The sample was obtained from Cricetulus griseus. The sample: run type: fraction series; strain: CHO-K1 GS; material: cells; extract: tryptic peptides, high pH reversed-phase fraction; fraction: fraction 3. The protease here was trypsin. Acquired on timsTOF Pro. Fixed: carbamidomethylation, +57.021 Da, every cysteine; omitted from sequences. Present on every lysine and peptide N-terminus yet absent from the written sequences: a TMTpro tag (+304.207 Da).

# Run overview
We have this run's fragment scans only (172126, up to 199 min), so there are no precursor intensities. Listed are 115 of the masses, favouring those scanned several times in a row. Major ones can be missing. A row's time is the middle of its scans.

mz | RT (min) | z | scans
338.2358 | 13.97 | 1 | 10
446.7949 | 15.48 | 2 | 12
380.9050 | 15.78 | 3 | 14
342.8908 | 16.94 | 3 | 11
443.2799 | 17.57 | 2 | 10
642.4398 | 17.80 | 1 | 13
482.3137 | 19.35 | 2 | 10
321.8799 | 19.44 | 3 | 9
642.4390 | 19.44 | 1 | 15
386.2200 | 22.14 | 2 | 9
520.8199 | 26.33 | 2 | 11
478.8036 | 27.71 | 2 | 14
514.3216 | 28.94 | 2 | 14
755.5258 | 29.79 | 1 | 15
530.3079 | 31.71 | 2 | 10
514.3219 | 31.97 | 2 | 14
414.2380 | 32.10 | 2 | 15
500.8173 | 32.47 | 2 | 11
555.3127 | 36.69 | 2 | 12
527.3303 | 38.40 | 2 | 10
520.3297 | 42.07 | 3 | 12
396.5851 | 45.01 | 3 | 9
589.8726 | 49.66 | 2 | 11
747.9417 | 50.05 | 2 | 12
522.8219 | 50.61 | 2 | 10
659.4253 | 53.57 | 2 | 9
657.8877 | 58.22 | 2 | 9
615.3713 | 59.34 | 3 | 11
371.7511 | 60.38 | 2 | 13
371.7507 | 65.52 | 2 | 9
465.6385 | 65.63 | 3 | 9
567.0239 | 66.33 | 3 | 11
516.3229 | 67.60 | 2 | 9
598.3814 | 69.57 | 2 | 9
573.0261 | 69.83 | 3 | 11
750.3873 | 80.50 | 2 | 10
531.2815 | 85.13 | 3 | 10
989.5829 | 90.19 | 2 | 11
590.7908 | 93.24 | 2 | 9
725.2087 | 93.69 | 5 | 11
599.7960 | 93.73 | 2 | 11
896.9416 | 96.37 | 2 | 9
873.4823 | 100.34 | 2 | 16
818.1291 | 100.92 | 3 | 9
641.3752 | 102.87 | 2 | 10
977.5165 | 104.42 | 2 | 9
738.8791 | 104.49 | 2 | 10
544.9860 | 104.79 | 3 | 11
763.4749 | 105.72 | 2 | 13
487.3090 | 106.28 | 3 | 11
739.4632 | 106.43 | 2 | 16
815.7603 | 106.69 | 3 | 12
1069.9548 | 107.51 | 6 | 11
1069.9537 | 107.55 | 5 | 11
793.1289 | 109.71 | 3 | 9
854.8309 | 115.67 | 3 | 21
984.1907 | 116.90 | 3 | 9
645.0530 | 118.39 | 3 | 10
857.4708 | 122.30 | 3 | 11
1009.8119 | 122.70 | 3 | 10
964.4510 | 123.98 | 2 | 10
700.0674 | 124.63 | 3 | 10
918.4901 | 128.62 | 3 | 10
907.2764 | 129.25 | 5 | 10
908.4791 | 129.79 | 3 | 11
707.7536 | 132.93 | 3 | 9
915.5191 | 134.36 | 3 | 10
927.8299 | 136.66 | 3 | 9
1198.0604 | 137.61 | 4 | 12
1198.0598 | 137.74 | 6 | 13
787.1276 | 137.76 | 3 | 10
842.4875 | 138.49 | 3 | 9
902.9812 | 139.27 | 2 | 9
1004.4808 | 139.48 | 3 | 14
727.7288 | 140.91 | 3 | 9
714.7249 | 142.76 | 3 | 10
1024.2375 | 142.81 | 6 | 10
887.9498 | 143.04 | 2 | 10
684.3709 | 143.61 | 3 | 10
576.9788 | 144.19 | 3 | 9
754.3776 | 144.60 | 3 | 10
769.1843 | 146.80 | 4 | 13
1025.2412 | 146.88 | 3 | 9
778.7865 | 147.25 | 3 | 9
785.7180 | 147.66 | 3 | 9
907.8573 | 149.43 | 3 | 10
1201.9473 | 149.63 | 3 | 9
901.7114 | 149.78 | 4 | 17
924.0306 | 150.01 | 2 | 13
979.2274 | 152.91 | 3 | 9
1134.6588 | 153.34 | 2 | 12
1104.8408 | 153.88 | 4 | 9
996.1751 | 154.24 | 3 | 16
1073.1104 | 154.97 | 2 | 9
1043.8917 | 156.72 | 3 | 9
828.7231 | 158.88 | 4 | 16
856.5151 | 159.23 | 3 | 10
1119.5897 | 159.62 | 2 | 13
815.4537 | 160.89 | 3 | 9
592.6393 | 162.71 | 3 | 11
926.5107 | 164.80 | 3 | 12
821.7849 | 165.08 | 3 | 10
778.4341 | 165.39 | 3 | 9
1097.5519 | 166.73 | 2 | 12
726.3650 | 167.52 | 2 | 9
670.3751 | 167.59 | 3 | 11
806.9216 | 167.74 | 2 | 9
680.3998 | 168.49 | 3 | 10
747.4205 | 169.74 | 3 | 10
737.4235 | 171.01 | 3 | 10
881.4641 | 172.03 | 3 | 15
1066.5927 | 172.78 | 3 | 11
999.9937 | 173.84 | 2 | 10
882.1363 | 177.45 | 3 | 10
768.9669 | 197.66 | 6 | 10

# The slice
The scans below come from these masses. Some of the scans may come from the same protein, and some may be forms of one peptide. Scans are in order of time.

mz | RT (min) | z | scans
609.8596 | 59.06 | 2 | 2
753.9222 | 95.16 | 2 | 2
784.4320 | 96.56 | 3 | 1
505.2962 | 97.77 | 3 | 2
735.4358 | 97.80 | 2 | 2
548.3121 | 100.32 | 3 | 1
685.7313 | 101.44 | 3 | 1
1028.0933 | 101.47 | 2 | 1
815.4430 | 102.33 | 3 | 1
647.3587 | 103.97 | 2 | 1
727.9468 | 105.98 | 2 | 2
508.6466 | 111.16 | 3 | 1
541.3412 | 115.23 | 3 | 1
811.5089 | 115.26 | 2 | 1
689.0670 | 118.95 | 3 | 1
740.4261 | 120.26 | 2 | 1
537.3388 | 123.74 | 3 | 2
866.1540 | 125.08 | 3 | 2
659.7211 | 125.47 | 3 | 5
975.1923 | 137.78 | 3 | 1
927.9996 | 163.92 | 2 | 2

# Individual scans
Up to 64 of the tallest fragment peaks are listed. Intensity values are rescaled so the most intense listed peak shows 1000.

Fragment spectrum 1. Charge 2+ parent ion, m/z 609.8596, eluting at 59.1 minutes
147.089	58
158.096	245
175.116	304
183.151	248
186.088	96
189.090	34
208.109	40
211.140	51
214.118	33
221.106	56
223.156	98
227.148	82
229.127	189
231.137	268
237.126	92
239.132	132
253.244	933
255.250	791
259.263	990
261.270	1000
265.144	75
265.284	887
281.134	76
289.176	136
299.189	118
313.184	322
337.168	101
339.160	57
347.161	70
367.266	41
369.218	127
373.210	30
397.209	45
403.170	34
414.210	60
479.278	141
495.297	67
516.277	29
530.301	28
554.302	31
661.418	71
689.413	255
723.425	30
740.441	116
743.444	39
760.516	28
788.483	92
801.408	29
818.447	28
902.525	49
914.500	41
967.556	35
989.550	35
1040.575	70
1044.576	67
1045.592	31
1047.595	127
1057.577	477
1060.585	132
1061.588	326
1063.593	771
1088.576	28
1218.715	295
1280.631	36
Shortlist:
1. SSPLVNAAR - fairly confident, 90%
Peak assignments: 175.116 [y1] | 1218.715 [parent] | 689.413 [b4] | 229.127 [y2-NH3] | 479.278 [b2] | 740.441 [y7] | 788.483 [b5] | 661.418 [a4] | 414.210 [y4-NH3] | 902.525 [b6] | 530.301 [y5]

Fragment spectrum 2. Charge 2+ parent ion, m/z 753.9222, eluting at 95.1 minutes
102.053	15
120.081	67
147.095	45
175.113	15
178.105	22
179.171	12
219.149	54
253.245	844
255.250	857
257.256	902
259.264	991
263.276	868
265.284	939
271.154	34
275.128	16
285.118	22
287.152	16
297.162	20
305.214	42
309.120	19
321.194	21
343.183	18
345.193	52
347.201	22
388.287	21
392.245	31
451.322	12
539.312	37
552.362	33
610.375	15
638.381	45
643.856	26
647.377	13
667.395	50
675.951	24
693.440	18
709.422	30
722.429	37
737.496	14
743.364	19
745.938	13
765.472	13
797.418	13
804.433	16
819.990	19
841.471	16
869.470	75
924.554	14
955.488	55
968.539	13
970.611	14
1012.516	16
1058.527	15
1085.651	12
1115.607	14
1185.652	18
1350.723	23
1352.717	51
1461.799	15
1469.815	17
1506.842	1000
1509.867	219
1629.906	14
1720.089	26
Shortlist:
1. SFVAMDTK - fairly confident, 90%
Peak assignments: 1506.842 [parent] | 869.470 [y5] | 120.081 [imm(F)] | 955.488 [b6] | 667.395 [y3] | 638.381 [b3] | 305.214 [intact tag] | 539.312 [b2] | 552.362 [y2] | 392.245 [b1] | 709.422 [b4] | 1115.607 [y7] | 968.539 [y6] | 451.322 [y1]

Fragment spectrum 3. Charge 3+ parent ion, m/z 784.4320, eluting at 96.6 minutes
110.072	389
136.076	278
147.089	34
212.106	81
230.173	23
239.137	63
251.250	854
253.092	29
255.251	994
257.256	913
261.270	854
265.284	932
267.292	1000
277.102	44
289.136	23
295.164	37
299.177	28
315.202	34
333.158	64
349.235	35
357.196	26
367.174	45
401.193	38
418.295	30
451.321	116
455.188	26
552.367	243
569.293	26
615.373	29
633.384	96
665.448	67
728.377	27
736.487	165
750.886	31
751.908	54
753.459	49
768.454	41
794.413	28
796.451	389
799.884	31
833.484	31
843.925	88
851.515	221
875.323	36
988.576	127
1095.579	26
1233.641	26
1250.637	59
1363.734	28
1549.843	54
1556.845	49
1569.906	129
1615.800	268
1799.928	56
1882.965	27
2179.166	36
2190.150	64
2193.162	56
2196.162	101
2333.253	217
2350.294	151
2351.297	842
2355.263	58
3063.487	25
Shortlist:
1. LSQYPNENLHDAITK - confident, 99%
Peak assignments: 2351.297 [parent] | 796.451 [b4] | 110.072 [imm(H)] | 136.076 [imm(Y)] | 1615.800 [b11] | 552.367 [y2] | 851.515 [y5] | 736.487 [y4] | 988.576 [y6] | 451.321 [y1] | 633.384 [b3] | 843.925 [b12++] | 665.448 [y3] | 1250.637 [b8] | 1799.928 [b13] | 768.454 [a4] | 799.884 [b11-NH3++] | 750.886 [b10++] | 418.295 [b1] | 615.373 [b3-H2O] | 1363.734 [b9] | 1882.965 [b14-H2O] | 455.188 [int. PNEN]

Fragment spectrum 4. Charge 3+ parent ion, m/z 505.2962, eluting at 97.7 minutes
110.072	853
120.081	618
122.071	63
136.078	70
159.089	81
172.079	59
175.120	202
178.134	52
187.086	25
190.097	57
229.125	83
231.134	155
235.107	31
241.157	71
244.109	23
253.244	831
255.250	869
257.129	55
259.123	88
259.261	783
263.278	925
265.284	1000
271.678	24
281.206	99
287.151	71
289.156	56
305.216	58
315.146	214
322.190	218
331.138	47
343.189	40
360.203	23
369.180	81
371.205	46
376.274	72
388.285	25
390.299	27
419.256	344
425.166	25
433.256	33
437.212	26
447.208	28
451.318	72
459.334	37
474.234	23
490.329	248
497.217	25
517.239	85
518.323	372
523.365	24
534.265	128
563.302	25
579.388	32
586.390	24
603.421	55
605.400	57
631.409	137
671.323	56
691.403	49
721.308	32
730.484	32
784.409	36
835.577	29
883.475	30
Shortlist:
1. NVIVIHPDFR - confident, 99%
Peak assignments: 110.072 [imm(H)] | 120.081 [imm(F)] | 518.323 [b2] | 419.256 [b1] | 490.329 [a2] | 322.190 [y2] | 175.120 [y1] | 631.409 [b3] | 534.265 [y4] | 259.123 [y4-NH3++] | 517.239 [y4-NH3] | 305.216 [intact tag] | 671.323 [y5] | 603.421 [a3] | 784.409 [y6] | 730.484 [b4] | 883.475 [y7] | 437.212 [y3]

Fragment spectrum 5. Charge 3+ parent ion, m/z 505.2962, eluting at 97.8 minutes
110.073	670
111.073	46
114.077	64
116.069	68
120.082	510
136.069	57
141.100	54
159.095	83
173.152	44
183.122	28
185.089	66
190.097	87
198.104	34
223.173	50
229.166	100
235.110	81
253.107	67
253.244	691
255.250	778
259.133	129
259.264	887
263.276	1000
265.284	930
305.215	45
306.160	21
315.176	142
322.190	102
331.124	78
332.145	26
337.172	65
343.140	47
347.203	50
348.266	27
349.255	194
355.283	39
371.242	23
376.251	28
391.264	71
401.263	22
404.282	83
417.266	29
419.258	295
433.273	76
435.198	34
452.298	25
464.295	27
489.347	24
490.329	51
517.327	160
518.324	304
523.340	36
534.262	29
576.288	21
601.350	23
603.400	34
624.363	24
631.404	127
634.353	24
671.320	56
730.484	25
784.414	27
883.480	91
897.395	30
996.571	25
Shortlist:
1. NVIVIHPDFR - tentative, 45%
Peak assignments: 110.073 [imm(H)] | 120.082 [imm(F)] | 518.324 [b2] | 419.258 [b1] | 631.404 [b3] | 322.190 [y2] | 883.480 [y7] | 391.264 [a1] | 671.320 [y5] | 490.329 [a2] | 305.215 [intact tag] | 534.262 [y4] | 784.414 [y6] | 996.571 [y8] | 730.484 [b4]

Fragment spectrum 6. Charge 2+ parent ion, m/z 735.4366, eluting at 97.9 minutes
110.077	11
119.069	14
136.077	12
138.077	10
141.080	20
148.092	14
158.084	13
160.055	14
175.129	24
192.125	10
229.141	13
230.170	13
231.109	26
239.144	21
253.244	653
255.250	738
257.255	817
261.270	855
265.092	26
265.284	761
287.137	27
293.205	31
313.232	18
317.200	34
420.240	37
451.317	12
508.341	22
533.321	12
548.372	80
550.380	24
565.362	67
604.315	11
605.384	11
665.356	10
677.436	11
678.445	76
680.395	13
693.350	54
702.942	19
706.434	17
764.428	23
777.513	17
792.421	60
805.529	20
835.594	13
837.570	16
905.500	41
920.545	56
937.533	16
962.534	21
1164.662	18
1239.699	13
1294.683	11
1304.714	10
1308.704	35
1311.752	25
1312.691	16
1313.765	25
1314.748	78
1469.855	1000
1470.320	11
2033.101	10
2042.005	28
Shortlist:
1. DLCVIGGK - fairly confident, 90%
Peak assignments: 1469.855 [parent] | 678.445 [y4] | 565.362 [y3] | 792.421 [b4] | 693.350 [b3] | 905.500 [b5] | 420.240 [b1] | 764.428 [a4] | 508.341 [y2] | 962.534 [b6] | 777.513 [y5] | 937.533 [y6] | 451.317 [y1] | 533.321 [b2] | 665.356 [a3]

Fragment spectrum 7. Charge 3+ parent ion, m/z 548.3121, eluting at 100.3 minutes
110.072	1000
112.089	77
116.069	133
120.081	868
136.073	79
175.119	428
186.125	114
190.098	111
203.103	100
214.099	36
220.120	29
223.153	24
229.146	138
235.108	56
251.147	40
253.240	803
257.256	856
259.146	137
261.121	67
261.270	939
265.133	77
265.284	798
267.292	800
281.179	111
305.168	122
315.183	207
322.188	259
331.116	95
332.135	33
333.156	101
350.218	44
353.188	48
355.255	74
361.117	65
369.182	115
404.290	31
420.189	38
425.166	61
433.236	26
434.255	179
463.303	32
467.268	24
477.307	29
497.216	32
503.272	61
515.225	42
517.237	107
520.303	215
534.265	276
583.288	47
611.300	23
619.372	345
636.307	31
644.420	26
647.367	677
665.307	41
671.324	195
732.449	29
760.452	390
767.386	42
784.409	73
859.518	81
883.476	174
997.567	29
Compared with scan 4, this peptide measures about 129.05 Da heavier. Shared peaks include scan 4's y1, y2, y4, y5, y6 and y7. Moved by the same mass: that scan's b2 to 647.367 (b3 here), b3 to 760.452 (b4 here), b4 to 859.518 (b5 here).
Shortlist:
1. ENVIVIHPDFR - confident, 99%
Peak assignments: 110.072 [imm(H)] | 120.081 [imm(F)] | 647.367 [b3] | 175.119 [y1] | 760.452 [b4] | 619.372 [a3] | 534.265 [y4] | 322.188 [y2] | 520.303 [a2] | 671.324 [y5] | 434.255 [b1] | 883.476 [y7] | 517.237 [y4-NH3] | 859.518 [b5] | 784.409 [y6] | 350.218 [int. VIH] | 767.386 [y6-NH3] | 420.189 [y3-NH3] | 463.303 [int. IVIH] | 497.216 [int. HPDF] | 433.236 [y7-H2O++]

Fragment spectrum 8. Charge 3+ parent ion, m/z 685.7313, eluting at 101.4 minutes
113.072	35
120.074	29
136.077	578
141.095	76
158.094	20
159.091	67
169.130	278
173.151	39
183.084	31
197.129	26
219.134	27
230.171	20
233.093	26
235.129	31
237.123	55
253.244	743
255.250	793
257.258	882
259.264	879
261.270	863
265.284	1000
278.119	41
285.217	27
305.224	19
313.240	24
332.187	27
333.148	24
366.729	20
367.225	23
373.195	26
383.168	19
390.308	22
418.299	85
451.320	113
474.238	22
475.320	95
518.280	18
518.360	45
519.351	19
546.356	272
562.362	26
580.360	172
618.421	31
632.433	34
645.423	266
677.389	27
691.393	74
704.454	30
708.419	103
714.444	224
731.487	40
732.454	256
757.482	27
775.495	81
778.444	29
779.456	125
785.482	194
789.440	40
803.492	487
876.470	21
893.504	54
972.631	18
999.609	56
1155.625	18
Shortlist:
1. IGAVSAPVYNAQEK - confident, 99%
Peak assignments: 136.077 [imm(Y)] | 803.492 [b6] | 546.356 [b3] | 645.423 [b4] | 732.454 [b5] | 714.444 [b5-H2O] | 785.482 [b6-H2O] | 580.360 [y2] | 779.456 [y4] | 451.320 [y1] | 708.419 [y3] | 475.320 [b2] | 418.299 [b1] | 775.495 [a6] | 691.393 [y3-NH3] | 999.609 [b8] | 893.504 [y5] | 518.360 [a3] | 390.308 [a1] | 876.470 [y5-NH3] | 1155.625 [y7]

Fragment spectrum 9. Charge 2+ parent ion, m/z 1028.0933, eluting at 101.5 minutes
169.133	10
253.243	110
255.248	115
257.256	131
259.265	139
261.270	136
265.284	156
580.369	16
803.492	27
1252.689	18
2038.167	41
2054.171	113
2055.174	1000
Shortlist:
1. IGAVSAPVYNAQEK - tentative, 60%
Peak assignments: 2055.174 [parent] | 803.492 [b6] | 1252.689 [y8] | 580.369 [y2]

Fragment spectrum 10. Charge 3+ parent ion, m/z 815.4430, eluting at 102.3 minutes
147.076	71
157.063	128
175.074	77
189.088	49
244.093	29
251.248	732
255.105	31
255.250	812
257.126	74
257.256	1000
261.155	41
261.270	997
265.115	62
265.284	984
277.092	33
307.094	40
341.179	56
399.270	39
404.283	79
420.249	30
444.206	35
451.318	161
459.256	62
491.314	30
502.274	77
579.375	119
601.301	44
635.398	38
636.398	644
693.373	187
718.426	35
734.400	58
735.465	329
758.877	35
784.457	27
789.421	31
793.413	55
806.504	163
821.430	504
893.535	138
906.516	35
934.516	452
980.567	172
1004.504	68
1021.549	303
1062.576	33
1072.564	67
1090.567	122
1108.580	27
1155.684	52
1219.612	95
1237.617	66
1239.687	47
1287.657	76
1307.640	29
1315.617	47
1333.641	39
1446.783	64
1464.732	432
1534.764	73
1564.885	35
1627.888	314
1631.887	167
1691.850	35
Shortlist:
1. VSSDQLSSENLSSAVGQK - confident, 99%
Peak assignments: 636.398 [y3] | 821.430 [b5] | 934.516 [b6] | 1464.732 [b11] | 735.465 [y4] | 1021.549 [b7] | 693.373 [b4] | 980.567 [y7] | 806.504 [y5] | 451.318 [y1] | 893.535 [y6] | 1090.567 [b8-H2O] | 579.375 [y2] | 1219.612 [b9-H2O] | 404.283 [b1] | 1534.764 [b12-NH3] | 1237.617 [b9] | 1333.641 [b10-H2O] | 906.516 [a6] | 444.206 [int. SDQL] | 1691.850 [b14-H2O] | 491.314 [b2] | 1108.580 [b8]

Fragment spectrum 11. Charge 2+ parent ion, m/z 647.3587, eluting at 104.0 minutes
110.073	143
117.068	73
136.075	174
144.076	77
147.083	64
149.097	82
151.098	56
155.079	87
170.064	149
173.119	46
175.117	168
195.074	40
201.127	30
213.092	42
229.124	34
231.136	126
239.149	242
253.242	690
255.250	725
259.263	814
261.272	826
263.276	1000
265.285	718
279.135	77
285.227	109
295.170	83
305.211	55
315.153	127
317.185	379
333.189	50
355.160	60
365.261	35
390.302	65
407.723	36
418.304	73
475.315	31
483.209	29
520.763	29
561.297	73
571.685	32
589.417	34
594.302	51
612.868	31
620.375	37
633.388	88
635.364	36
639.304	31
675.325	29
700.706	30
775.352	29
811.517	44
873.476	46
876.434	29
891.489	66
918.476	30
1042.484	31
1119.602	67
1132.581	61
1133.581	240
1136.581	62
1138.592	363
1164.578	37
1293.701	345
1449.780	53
Shortlist:
1. LWETGLDR - doubtful, 30%
Peak assignments: 175.117 [y1] | 418.304 [b1] | 561.297 [y5] | 1119.602 [b7] | 891.489 [b5] | 390.302 [a1] | 873.476 [b5-H2O] | 876.434 [y7]

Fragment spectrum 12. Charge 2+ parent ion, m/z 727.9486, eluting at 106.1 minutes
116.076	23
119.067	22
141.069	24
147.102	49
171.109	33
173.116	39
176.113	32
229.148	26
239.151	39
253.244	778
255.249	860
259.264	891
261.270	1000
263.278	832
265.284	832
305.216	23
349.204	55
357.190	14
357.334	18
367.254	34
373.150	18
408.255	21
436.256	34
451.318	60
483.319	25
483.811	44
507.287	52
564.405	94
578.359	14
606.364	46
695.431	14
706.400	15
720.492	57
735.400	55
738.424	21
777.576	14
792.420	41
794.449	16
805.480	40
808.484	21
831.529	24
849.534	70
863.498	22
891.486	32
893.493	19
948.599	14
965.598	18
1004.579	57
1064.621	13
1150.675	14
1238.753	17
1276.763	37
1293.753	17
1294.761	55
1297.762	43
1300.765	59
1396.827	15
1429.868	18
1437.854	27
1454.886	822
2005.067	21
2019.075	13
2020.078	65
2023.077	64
Shortlist:
1. MAVEGVLK - fairly confident, 90%
Peak assignments: 1454.886 [parent] | 564.405 [y2] | 849.534 [y5] | 451.318 [y1] | 720.492 [y4] | 1004.579 [b7] | 735.400 [b4] | 507.287 [b2] | 606.364 [b3] | 792.420 [b5] | 436.256 [b1] | 891.486 [b6] | 831.529 [y5-H2O] | 305.216 [intact tag] | 863.498 [a6] | 408.255 [a1] | 578.359 [a3] | 948.599 [y6]

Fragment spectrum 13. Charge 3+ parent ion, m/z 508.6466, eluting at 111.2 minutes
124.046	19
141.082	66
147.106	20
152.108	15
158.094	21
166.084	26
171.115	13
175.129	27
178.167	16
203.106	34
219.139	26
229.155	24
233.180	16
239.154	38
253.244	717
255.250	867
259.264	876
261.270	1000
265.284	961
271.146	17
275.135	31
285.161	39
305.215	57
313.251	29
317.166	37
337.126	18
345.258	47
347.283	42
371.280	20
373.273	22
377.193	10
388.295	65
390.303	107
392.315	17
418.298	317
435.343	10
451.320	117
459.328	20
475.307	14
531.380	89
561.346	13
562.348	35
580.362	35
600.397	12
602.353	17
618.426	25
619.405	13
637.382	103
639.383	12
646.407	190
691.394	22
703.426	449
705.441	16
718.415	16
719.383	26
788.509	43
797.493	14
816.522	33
Shortlist:
1. IIDGLAGEK - confident, 99%
Peak assignments: 703.426 [b4] | 418.298 [b1] | 646.407 [b3] | 451.320 [y1] | 390.303 [a1] | 637.382 [y3] | 531.380 [b2] | 305.215 [intact tag] | 580.362 [y2] | 562.348 [y2-H2O] | 816.522 [b5] | 691.394 [y4-NH3]

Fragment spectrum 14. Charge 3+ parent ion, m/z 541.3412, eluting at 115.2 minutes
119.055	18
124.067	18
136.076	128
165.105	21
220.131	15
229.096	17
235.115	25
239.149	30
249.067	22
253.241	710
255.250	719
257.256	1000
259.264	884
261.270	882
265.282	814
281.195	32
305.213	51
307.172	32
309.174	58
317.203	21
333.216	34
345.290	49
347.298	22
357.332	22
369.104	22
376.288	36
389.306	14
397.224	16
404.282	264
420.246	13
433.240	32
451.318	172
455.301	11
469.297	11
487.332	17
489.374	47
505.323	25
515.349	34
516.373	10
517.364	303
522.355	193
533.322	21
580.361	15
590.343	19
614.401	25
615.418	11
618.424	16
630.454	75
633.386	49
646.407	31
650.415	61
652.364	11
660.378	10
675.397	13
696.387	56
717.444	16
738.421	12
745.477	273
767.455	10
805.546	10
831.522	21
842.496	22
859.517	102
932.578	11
Shortlist:
1. VILDNLQAK - confident, 99%
Peak assignments: 517.364 [b2] | 745.477 [b4] | 404.282 [b1] | 522.355 [y2] | 451.318 [y1] | 859.517 [b5] | 630.454 [b3] | 650.415 [y3] | 305.213 [intact tag] | 633.386 [y3-NH3] | 489.374 [a2] | 376.288 [a1] | 505.323 [y2-NH3] | 842.496 [b5-NH3] | 831.522 [a5]

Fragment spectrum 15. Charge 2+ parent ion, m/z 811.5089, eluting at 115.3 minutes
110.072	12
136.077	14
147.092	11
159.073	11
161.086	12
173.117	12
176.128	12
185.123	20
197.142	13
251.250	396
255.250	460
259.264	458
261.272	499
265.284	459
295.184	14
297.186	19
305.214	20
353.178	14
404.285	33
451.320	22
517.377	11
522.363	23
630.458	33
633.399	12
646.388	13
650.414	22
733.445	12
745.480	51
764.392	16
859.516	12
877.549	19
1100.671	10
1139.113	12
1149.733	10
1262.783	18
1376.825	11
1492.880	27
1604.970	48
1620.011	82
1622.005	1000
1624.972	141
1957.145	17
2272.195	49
The same neutral mass as scan 14, in a different charge state and at about the same time. Recurring here: scan 14's b1, b2, b3, b4, b5, y1, y2 and y3.
Shortlist:
1. VILDNLQAK - fairly confident, 90%
Peak assignments: 745.480 [b4] | 630.458 [b3] | 404.285 [b1] | 522.363 [y2] | 650.414 [y3] | 451.320 [y1] | 305.214 [intact tag] | 877.549 [y5] | 633.399 [y3-NH3] | 859.516 [b5] | 517.377 [b2] | 1100.671 [b7]

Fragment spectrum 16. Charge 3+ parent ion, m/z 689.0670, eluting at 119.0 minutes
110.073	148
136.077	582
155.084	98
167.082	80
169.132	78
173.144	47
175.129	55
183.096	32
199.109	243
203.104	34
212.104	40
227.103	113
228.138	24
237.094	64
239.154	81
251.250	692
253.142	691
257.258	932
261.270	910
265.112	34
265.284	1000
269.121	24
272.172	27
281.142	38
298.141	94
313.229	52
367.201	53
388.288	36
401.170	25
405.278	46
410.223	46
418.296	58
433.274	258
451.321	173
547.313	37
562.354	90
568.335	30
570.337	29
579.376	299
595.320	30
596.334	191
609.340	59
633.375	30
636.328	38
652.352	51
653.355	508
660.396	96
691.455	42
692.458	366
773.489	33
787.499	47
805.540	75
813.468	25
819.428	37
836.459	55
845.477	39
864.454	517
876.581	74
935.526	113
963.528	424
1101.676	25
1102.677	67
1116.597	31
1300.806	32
Shortlist:
1. QYGPNVPEAILQK - confident, 99%
Peak assignments: 136.077 [imm(Y)] | 864.454 [b5] | 653.355 [b3] | 963.528 [b6] | 692.458 [y3] | 579.376 [y2] | 433.274 [b1] | 596.334 [b2] | 451.321 [y1] | 935.526 [a6] | 298.141 [int. PEA] | 562.354 [y2-NH3] | 805.540 [y4] | 876.581 [y5] | 1102.677 [y7] | 836.459 [a5] | 405.278 [a1] | 636.328 [b3-NH3] | 568.335 [a2] | 269.121 [int. GPN]

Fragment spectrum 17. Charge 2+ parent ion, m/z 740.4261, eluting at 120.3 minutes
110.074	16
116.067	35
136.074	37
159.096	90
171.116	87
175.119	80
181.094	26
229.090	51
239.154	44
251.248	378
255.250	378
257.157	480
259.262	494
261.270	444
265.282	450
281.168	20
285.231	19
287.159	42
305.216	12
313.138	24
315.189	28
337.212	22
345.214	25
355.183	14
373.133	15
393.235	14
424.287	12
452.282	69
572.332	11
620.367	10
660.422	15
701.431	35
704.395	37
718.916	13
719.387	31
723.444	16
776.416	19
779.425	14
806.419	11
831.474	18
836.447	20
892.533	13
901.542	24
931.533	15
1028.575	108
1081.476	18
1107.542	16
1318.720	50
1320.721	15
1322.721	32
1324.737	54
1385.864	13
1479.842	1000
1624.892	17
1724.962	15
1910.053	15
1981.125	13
Shortlist:
1. FPTEGLASVVR - confident, 99%
Peak assignments: 1479.842 [parent] | 1028.575 [y10] | 175.119 [y1] | 452.282 [b1] | 701.431 [y7] | 836.447 [b5] | 779.425 [b4] | 424.287 [a1] | 305.216 [intact tag]

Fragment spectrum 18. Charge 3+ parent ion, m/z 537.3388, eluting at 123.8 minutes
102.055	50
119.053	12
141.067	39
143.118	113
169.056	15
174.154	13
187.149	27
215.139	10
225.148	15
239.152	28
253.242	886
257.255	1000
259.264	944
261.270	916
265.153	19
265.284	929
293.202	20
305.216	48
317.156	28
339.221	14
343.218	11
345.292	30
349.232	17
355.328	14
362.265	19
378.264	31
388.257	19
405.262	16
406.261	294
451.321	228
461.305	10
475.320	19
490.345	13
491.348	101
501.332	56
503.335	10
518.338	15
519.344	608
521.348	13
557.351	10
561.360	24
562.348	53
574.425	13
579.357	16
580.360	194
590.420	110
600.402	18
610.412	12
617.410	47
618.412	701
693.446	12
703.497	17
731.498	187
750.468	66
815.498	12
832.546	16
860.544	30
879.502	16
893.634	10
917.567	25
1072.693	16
Shortlist:
1. TLVLEGLEK - confident, 99%
Peak assignments: 618.412 [b3] | 519.344 [b2] | 406.261 [b1] | 451.321 [y1] | 580.360 [y2] | 731.498 [b4] | 590.420 [a3] | 491.348 [a2] | 750.468 [y4] | 501.332 [b2-H2O] | 562.348 [y2-H2O] | 102.055 [imm(E)] | 305.216 [intact tag] | 378.264 [a1] | 860.544 [b5] | 917.567 [b6] | 600.402 [b3-H2O] | 832.546 [a5] | 879.502 [y5] | 693.446 [y3]

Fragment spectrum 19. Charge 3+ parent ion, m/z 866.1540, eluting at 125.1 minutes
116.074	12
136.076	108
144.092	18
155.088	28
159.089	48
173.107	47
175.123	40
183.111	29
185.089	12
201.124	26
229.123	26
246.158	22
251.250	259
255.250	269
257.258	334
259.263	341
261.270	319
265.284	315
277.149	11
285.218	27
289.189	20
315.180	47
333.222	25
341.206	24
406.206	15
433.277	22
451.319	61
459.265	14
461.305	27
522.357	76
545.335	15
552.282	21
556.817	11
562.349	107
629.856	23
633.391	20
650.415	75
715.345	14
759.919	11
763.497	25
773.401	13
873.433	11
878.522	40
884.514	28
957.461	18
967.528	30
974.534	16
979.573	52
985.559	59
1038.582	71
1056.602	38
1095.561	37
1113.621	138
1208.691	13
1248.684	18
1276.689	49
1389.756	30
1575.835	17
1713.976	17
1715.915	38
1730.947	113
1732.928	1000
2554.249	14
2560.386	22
Shortlist:
1. GVTPPQTAGYIEVTDLQAK - confident, 99%
Peak assignments: 1113.621 [b9] | 136.076 [imm(Y)] | 562.349 [b3] | 522.357 [y2] | 650.415 [y3] | 1038.582 [b8-H2O] | 451.319 [y1] | 985.559 [b7] | 979.573 [y6] | 1276.689 [b10] | 878.522 [y5] | 1056.602 [b8] | 1389.756 [b11] | 884.514 [b6] | 461.305 [b2] | 763.497 [y4] | 633.391 [y3-NH3] | 1248.684 [a10]

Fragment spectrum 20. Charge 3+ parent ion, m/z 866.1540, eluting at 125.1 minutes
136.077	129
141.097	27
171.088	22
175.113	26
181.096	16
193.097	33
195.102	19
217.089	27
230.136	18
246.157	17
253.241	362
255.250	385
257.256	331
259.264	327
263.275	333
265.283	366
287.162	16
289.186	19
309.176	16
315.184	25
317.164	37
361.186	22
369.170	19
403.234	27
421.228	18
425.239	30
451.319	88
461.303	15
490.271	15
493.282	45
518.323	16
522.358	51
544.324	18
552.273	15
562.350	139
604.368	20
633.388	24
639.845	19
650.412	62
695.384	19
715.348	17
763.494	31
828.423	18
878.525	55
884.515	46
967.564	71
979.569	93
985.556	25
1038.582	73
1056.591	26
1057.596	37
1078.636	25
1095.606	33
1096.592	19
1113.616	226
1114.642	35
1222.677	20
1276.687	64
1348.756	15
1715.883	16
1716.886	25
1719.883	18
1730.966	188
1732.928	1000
The same precursor as scan 19 and at about the same time. The peaks in common include that scan's b9, b10, y1, y2, y3, y4, y5 and y6.
Shortlist:
1. GVTPPQTAGYIEVTDLQAK - confident, 99%
Peak assignments: 1113.616 [b9] | 562.350 [b3] | 136.077 [imm(Y)] | 979.569 [y6] | 451.319 [y1] | 1038.582 [b8-H2O] | 967.564 [b7-H2O] | 1276.687 [b10] | 650.412 [y3] | 878.525 [y5] | 522.358 [y2] | 884.515 [b6] | 1095.606 [b9-H2O] | 763.494 [y4] | 1056.591 [b8] | 985.556 [b7] | 1078.636 [y7] | 633.388 [y3-NH3] | 1096.592 [b9-NH3] | 552.273 [int. PPQTAG] | 461.303 [b2]

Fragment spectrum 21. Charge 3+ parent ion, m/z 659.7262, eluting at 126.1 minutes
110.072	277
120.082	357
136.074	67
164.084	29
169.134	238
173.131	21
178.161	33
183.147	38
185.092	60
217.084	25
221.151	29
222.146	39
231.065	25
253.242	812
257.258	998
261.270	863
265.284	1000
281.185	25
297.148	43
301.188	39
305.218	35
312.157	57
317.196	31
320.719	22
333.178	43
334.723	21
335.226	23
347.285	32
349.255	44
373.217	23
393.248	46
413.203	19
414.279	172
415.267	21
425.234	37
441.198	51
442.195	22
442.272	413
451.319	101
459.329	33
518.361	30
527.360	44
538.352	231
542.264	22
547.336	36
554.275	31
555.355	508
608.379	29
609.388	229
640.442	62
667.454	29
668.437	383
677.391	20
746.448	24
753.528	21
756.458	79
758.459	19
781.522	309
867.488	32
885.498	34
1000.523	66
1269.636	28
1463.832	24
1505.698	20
Shortlist:
1. HLILPVDEFASK - confident, 99%
Peak assignments: 555.355 [b2] | 442.272 [b1] | 668.437 [b3] | 120.082 [imm(F)] | 781.522 [b4] | 110.072 [imm(H)] | 538.352 [y2] | 609.388 [y3] | 414.279 [a1] | 451.319 [y1] | 756.458 [y4] | 1000.523 [y6] | 640.442 [a3] | 312.157 [int. PVD] | 441.198 [int. PVDE] | 527.360 [a2] | 885.498 [y5] | 867.488 [y5-H2O] | 334.723 [b3++] | 753.528 [a4]

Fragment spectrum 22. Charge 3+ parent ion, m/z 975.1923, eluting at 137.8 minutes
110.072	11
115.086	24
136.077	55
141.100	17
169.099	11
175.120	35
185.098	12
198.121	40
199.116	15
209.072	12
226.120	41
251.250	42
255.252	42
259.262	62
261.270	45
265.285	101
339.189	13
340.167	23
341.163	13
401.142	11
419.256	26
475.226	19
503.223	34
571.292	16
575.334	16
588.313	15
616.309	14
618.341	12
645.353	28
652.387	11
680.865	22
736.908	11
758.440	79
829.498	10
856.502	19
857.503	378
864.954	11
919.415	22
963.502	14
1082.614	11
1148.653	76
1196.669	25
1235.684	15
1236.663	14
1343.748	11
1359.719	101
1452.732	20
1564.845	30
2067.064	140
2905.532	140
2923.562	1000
Shortlist:
1. NPELVPQNYISESPAQSIVQHLR - confident, 99%
Peak assignments: 2923.562 [parent] | 857.503 [b5] | 2067.064 [y18] | 1359.719 [b9] | 758.440 [b4] | 1148.653 [y10] | 136.077 [imm(Y)] | 175.120 [y1] | 503.223 [int. PQNY] | 1564.845 [y14] | 645.353 [b3] | 419.256 [b1] | 1196.669 [b8] | 1235.684 [y11] | 616.309 [int. PQNYI] | 618.341 [y11++] | 652.387 [y5] | 110.072 [imm(H)] | 1082.614 [b7]

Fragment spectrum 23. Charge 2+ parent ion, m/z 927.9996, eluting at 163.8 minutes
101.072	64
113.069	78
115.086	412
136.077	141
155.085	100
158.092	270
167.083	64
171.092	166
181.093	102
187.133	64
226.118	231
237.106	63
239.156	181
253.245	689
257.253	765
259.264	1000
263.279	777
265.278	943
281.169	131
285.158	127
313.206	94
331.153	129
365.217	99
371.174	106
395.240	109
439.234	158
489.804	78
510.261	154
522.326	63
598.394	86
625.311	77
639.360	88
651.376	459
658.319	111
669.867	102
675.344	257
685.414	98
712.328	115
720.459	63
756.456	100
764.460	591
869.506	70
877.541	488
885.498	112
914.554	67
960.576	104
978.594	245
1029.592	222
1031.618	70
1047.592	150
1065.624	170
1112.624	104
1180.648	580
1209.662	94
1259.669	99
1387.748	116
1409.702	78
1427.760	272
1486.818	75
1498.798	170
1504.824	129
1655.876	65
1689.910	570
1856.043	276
Shortlist:
1. FAQILTSDPQVNAF - confident, 99%
Peak assignments: 764.460 [b4] | 1180.648 [b8] | 1689.910 [b13] | 877.541 [b5] | 651.376 [b3] | 675.344 [y6] | 978.594 [b6] | 1065.624 [b7] | 1504.824 [b11] | 1387.748 [b10-H2O] | 658.319 [y6-NH3] | 960.576 [b6-H2O] | 1486.818 [b11-H2O] | 101.072 [imm(Q)]

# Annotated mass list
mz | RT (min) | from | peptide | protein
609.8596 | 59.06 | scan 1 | SSPLVNAAR | Vwa8
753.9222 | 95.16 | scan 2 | SFVAMDTK | Vwa8
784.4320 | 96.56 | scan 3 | LSQYPNENLHDAITK | Vwa8
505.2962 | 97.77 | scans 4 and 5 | NVIVIHPDFR | Vwa8
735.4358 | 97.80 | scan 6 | DLCVIGGK | Vwa8
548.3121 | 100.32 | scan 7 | ENVIVIHPDFR | Vwa8
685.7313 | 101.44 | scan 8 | IGAVSAPVYNAQEK | Vwa8
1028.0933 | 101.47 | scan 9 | IGAVSAPVYNAQEK (uncertain) | Vwa8, if the peptide is right
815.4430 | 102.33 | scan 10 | VSSDQLSSENLSSAVGQK | Vwa8
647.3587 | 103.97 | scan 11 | LWETGLDR (only a guess) | Vwa8, if the peptide is right
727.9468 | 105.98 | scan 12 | MAVEGVLK | Vwa8
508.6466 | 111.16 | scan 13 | IIDGLAGEK | Vwa8
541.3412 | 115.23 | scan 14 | VILDNLQAK | Vwa8
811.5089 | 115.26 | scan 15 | VILDNLQAK | Vwa8
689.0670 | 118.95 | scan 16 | QYGPNVPEAILQK | Vwa8
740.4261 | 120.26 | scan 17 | FPTEGLASVVR | Vwa8
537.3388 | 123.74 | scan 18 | TLVLEGLEK | Vwa8
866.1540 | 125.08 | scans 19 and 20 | GVTPPQTAGYIEVTDLQAK | Vwa8
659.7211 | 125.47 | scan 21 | HLILPVDEFASK | Vwa8
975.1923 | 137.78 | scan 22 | NPELVPQNYISESPAQSIVQHLR | Vwa8
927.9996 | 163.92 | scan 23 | FAQILTSDPQVNAF | Vwa8

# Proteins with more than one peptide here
- Scans 1, 2, 3, 4, 6, 7, 8, 10, 12, 13, 14, 15, 16, 17, 18, 19, 20, 21, 22 and 23: 18 peptides of von Willebrand factor A domain-containing protein 8 (Vwa8, G3HGT4). These scans cover residues 71-93, 171-179, 352-359, 441-448, 497-505, 668-682, 732-745, 887-897, 941-953, 989-999, 1203-1214, 1334-1351, 1442-1460, 1656-1664, 1684-1692, 1844-1857 and 1880-1887 of its 1905 residues. Scans 5, 9 and 11 may belong here too.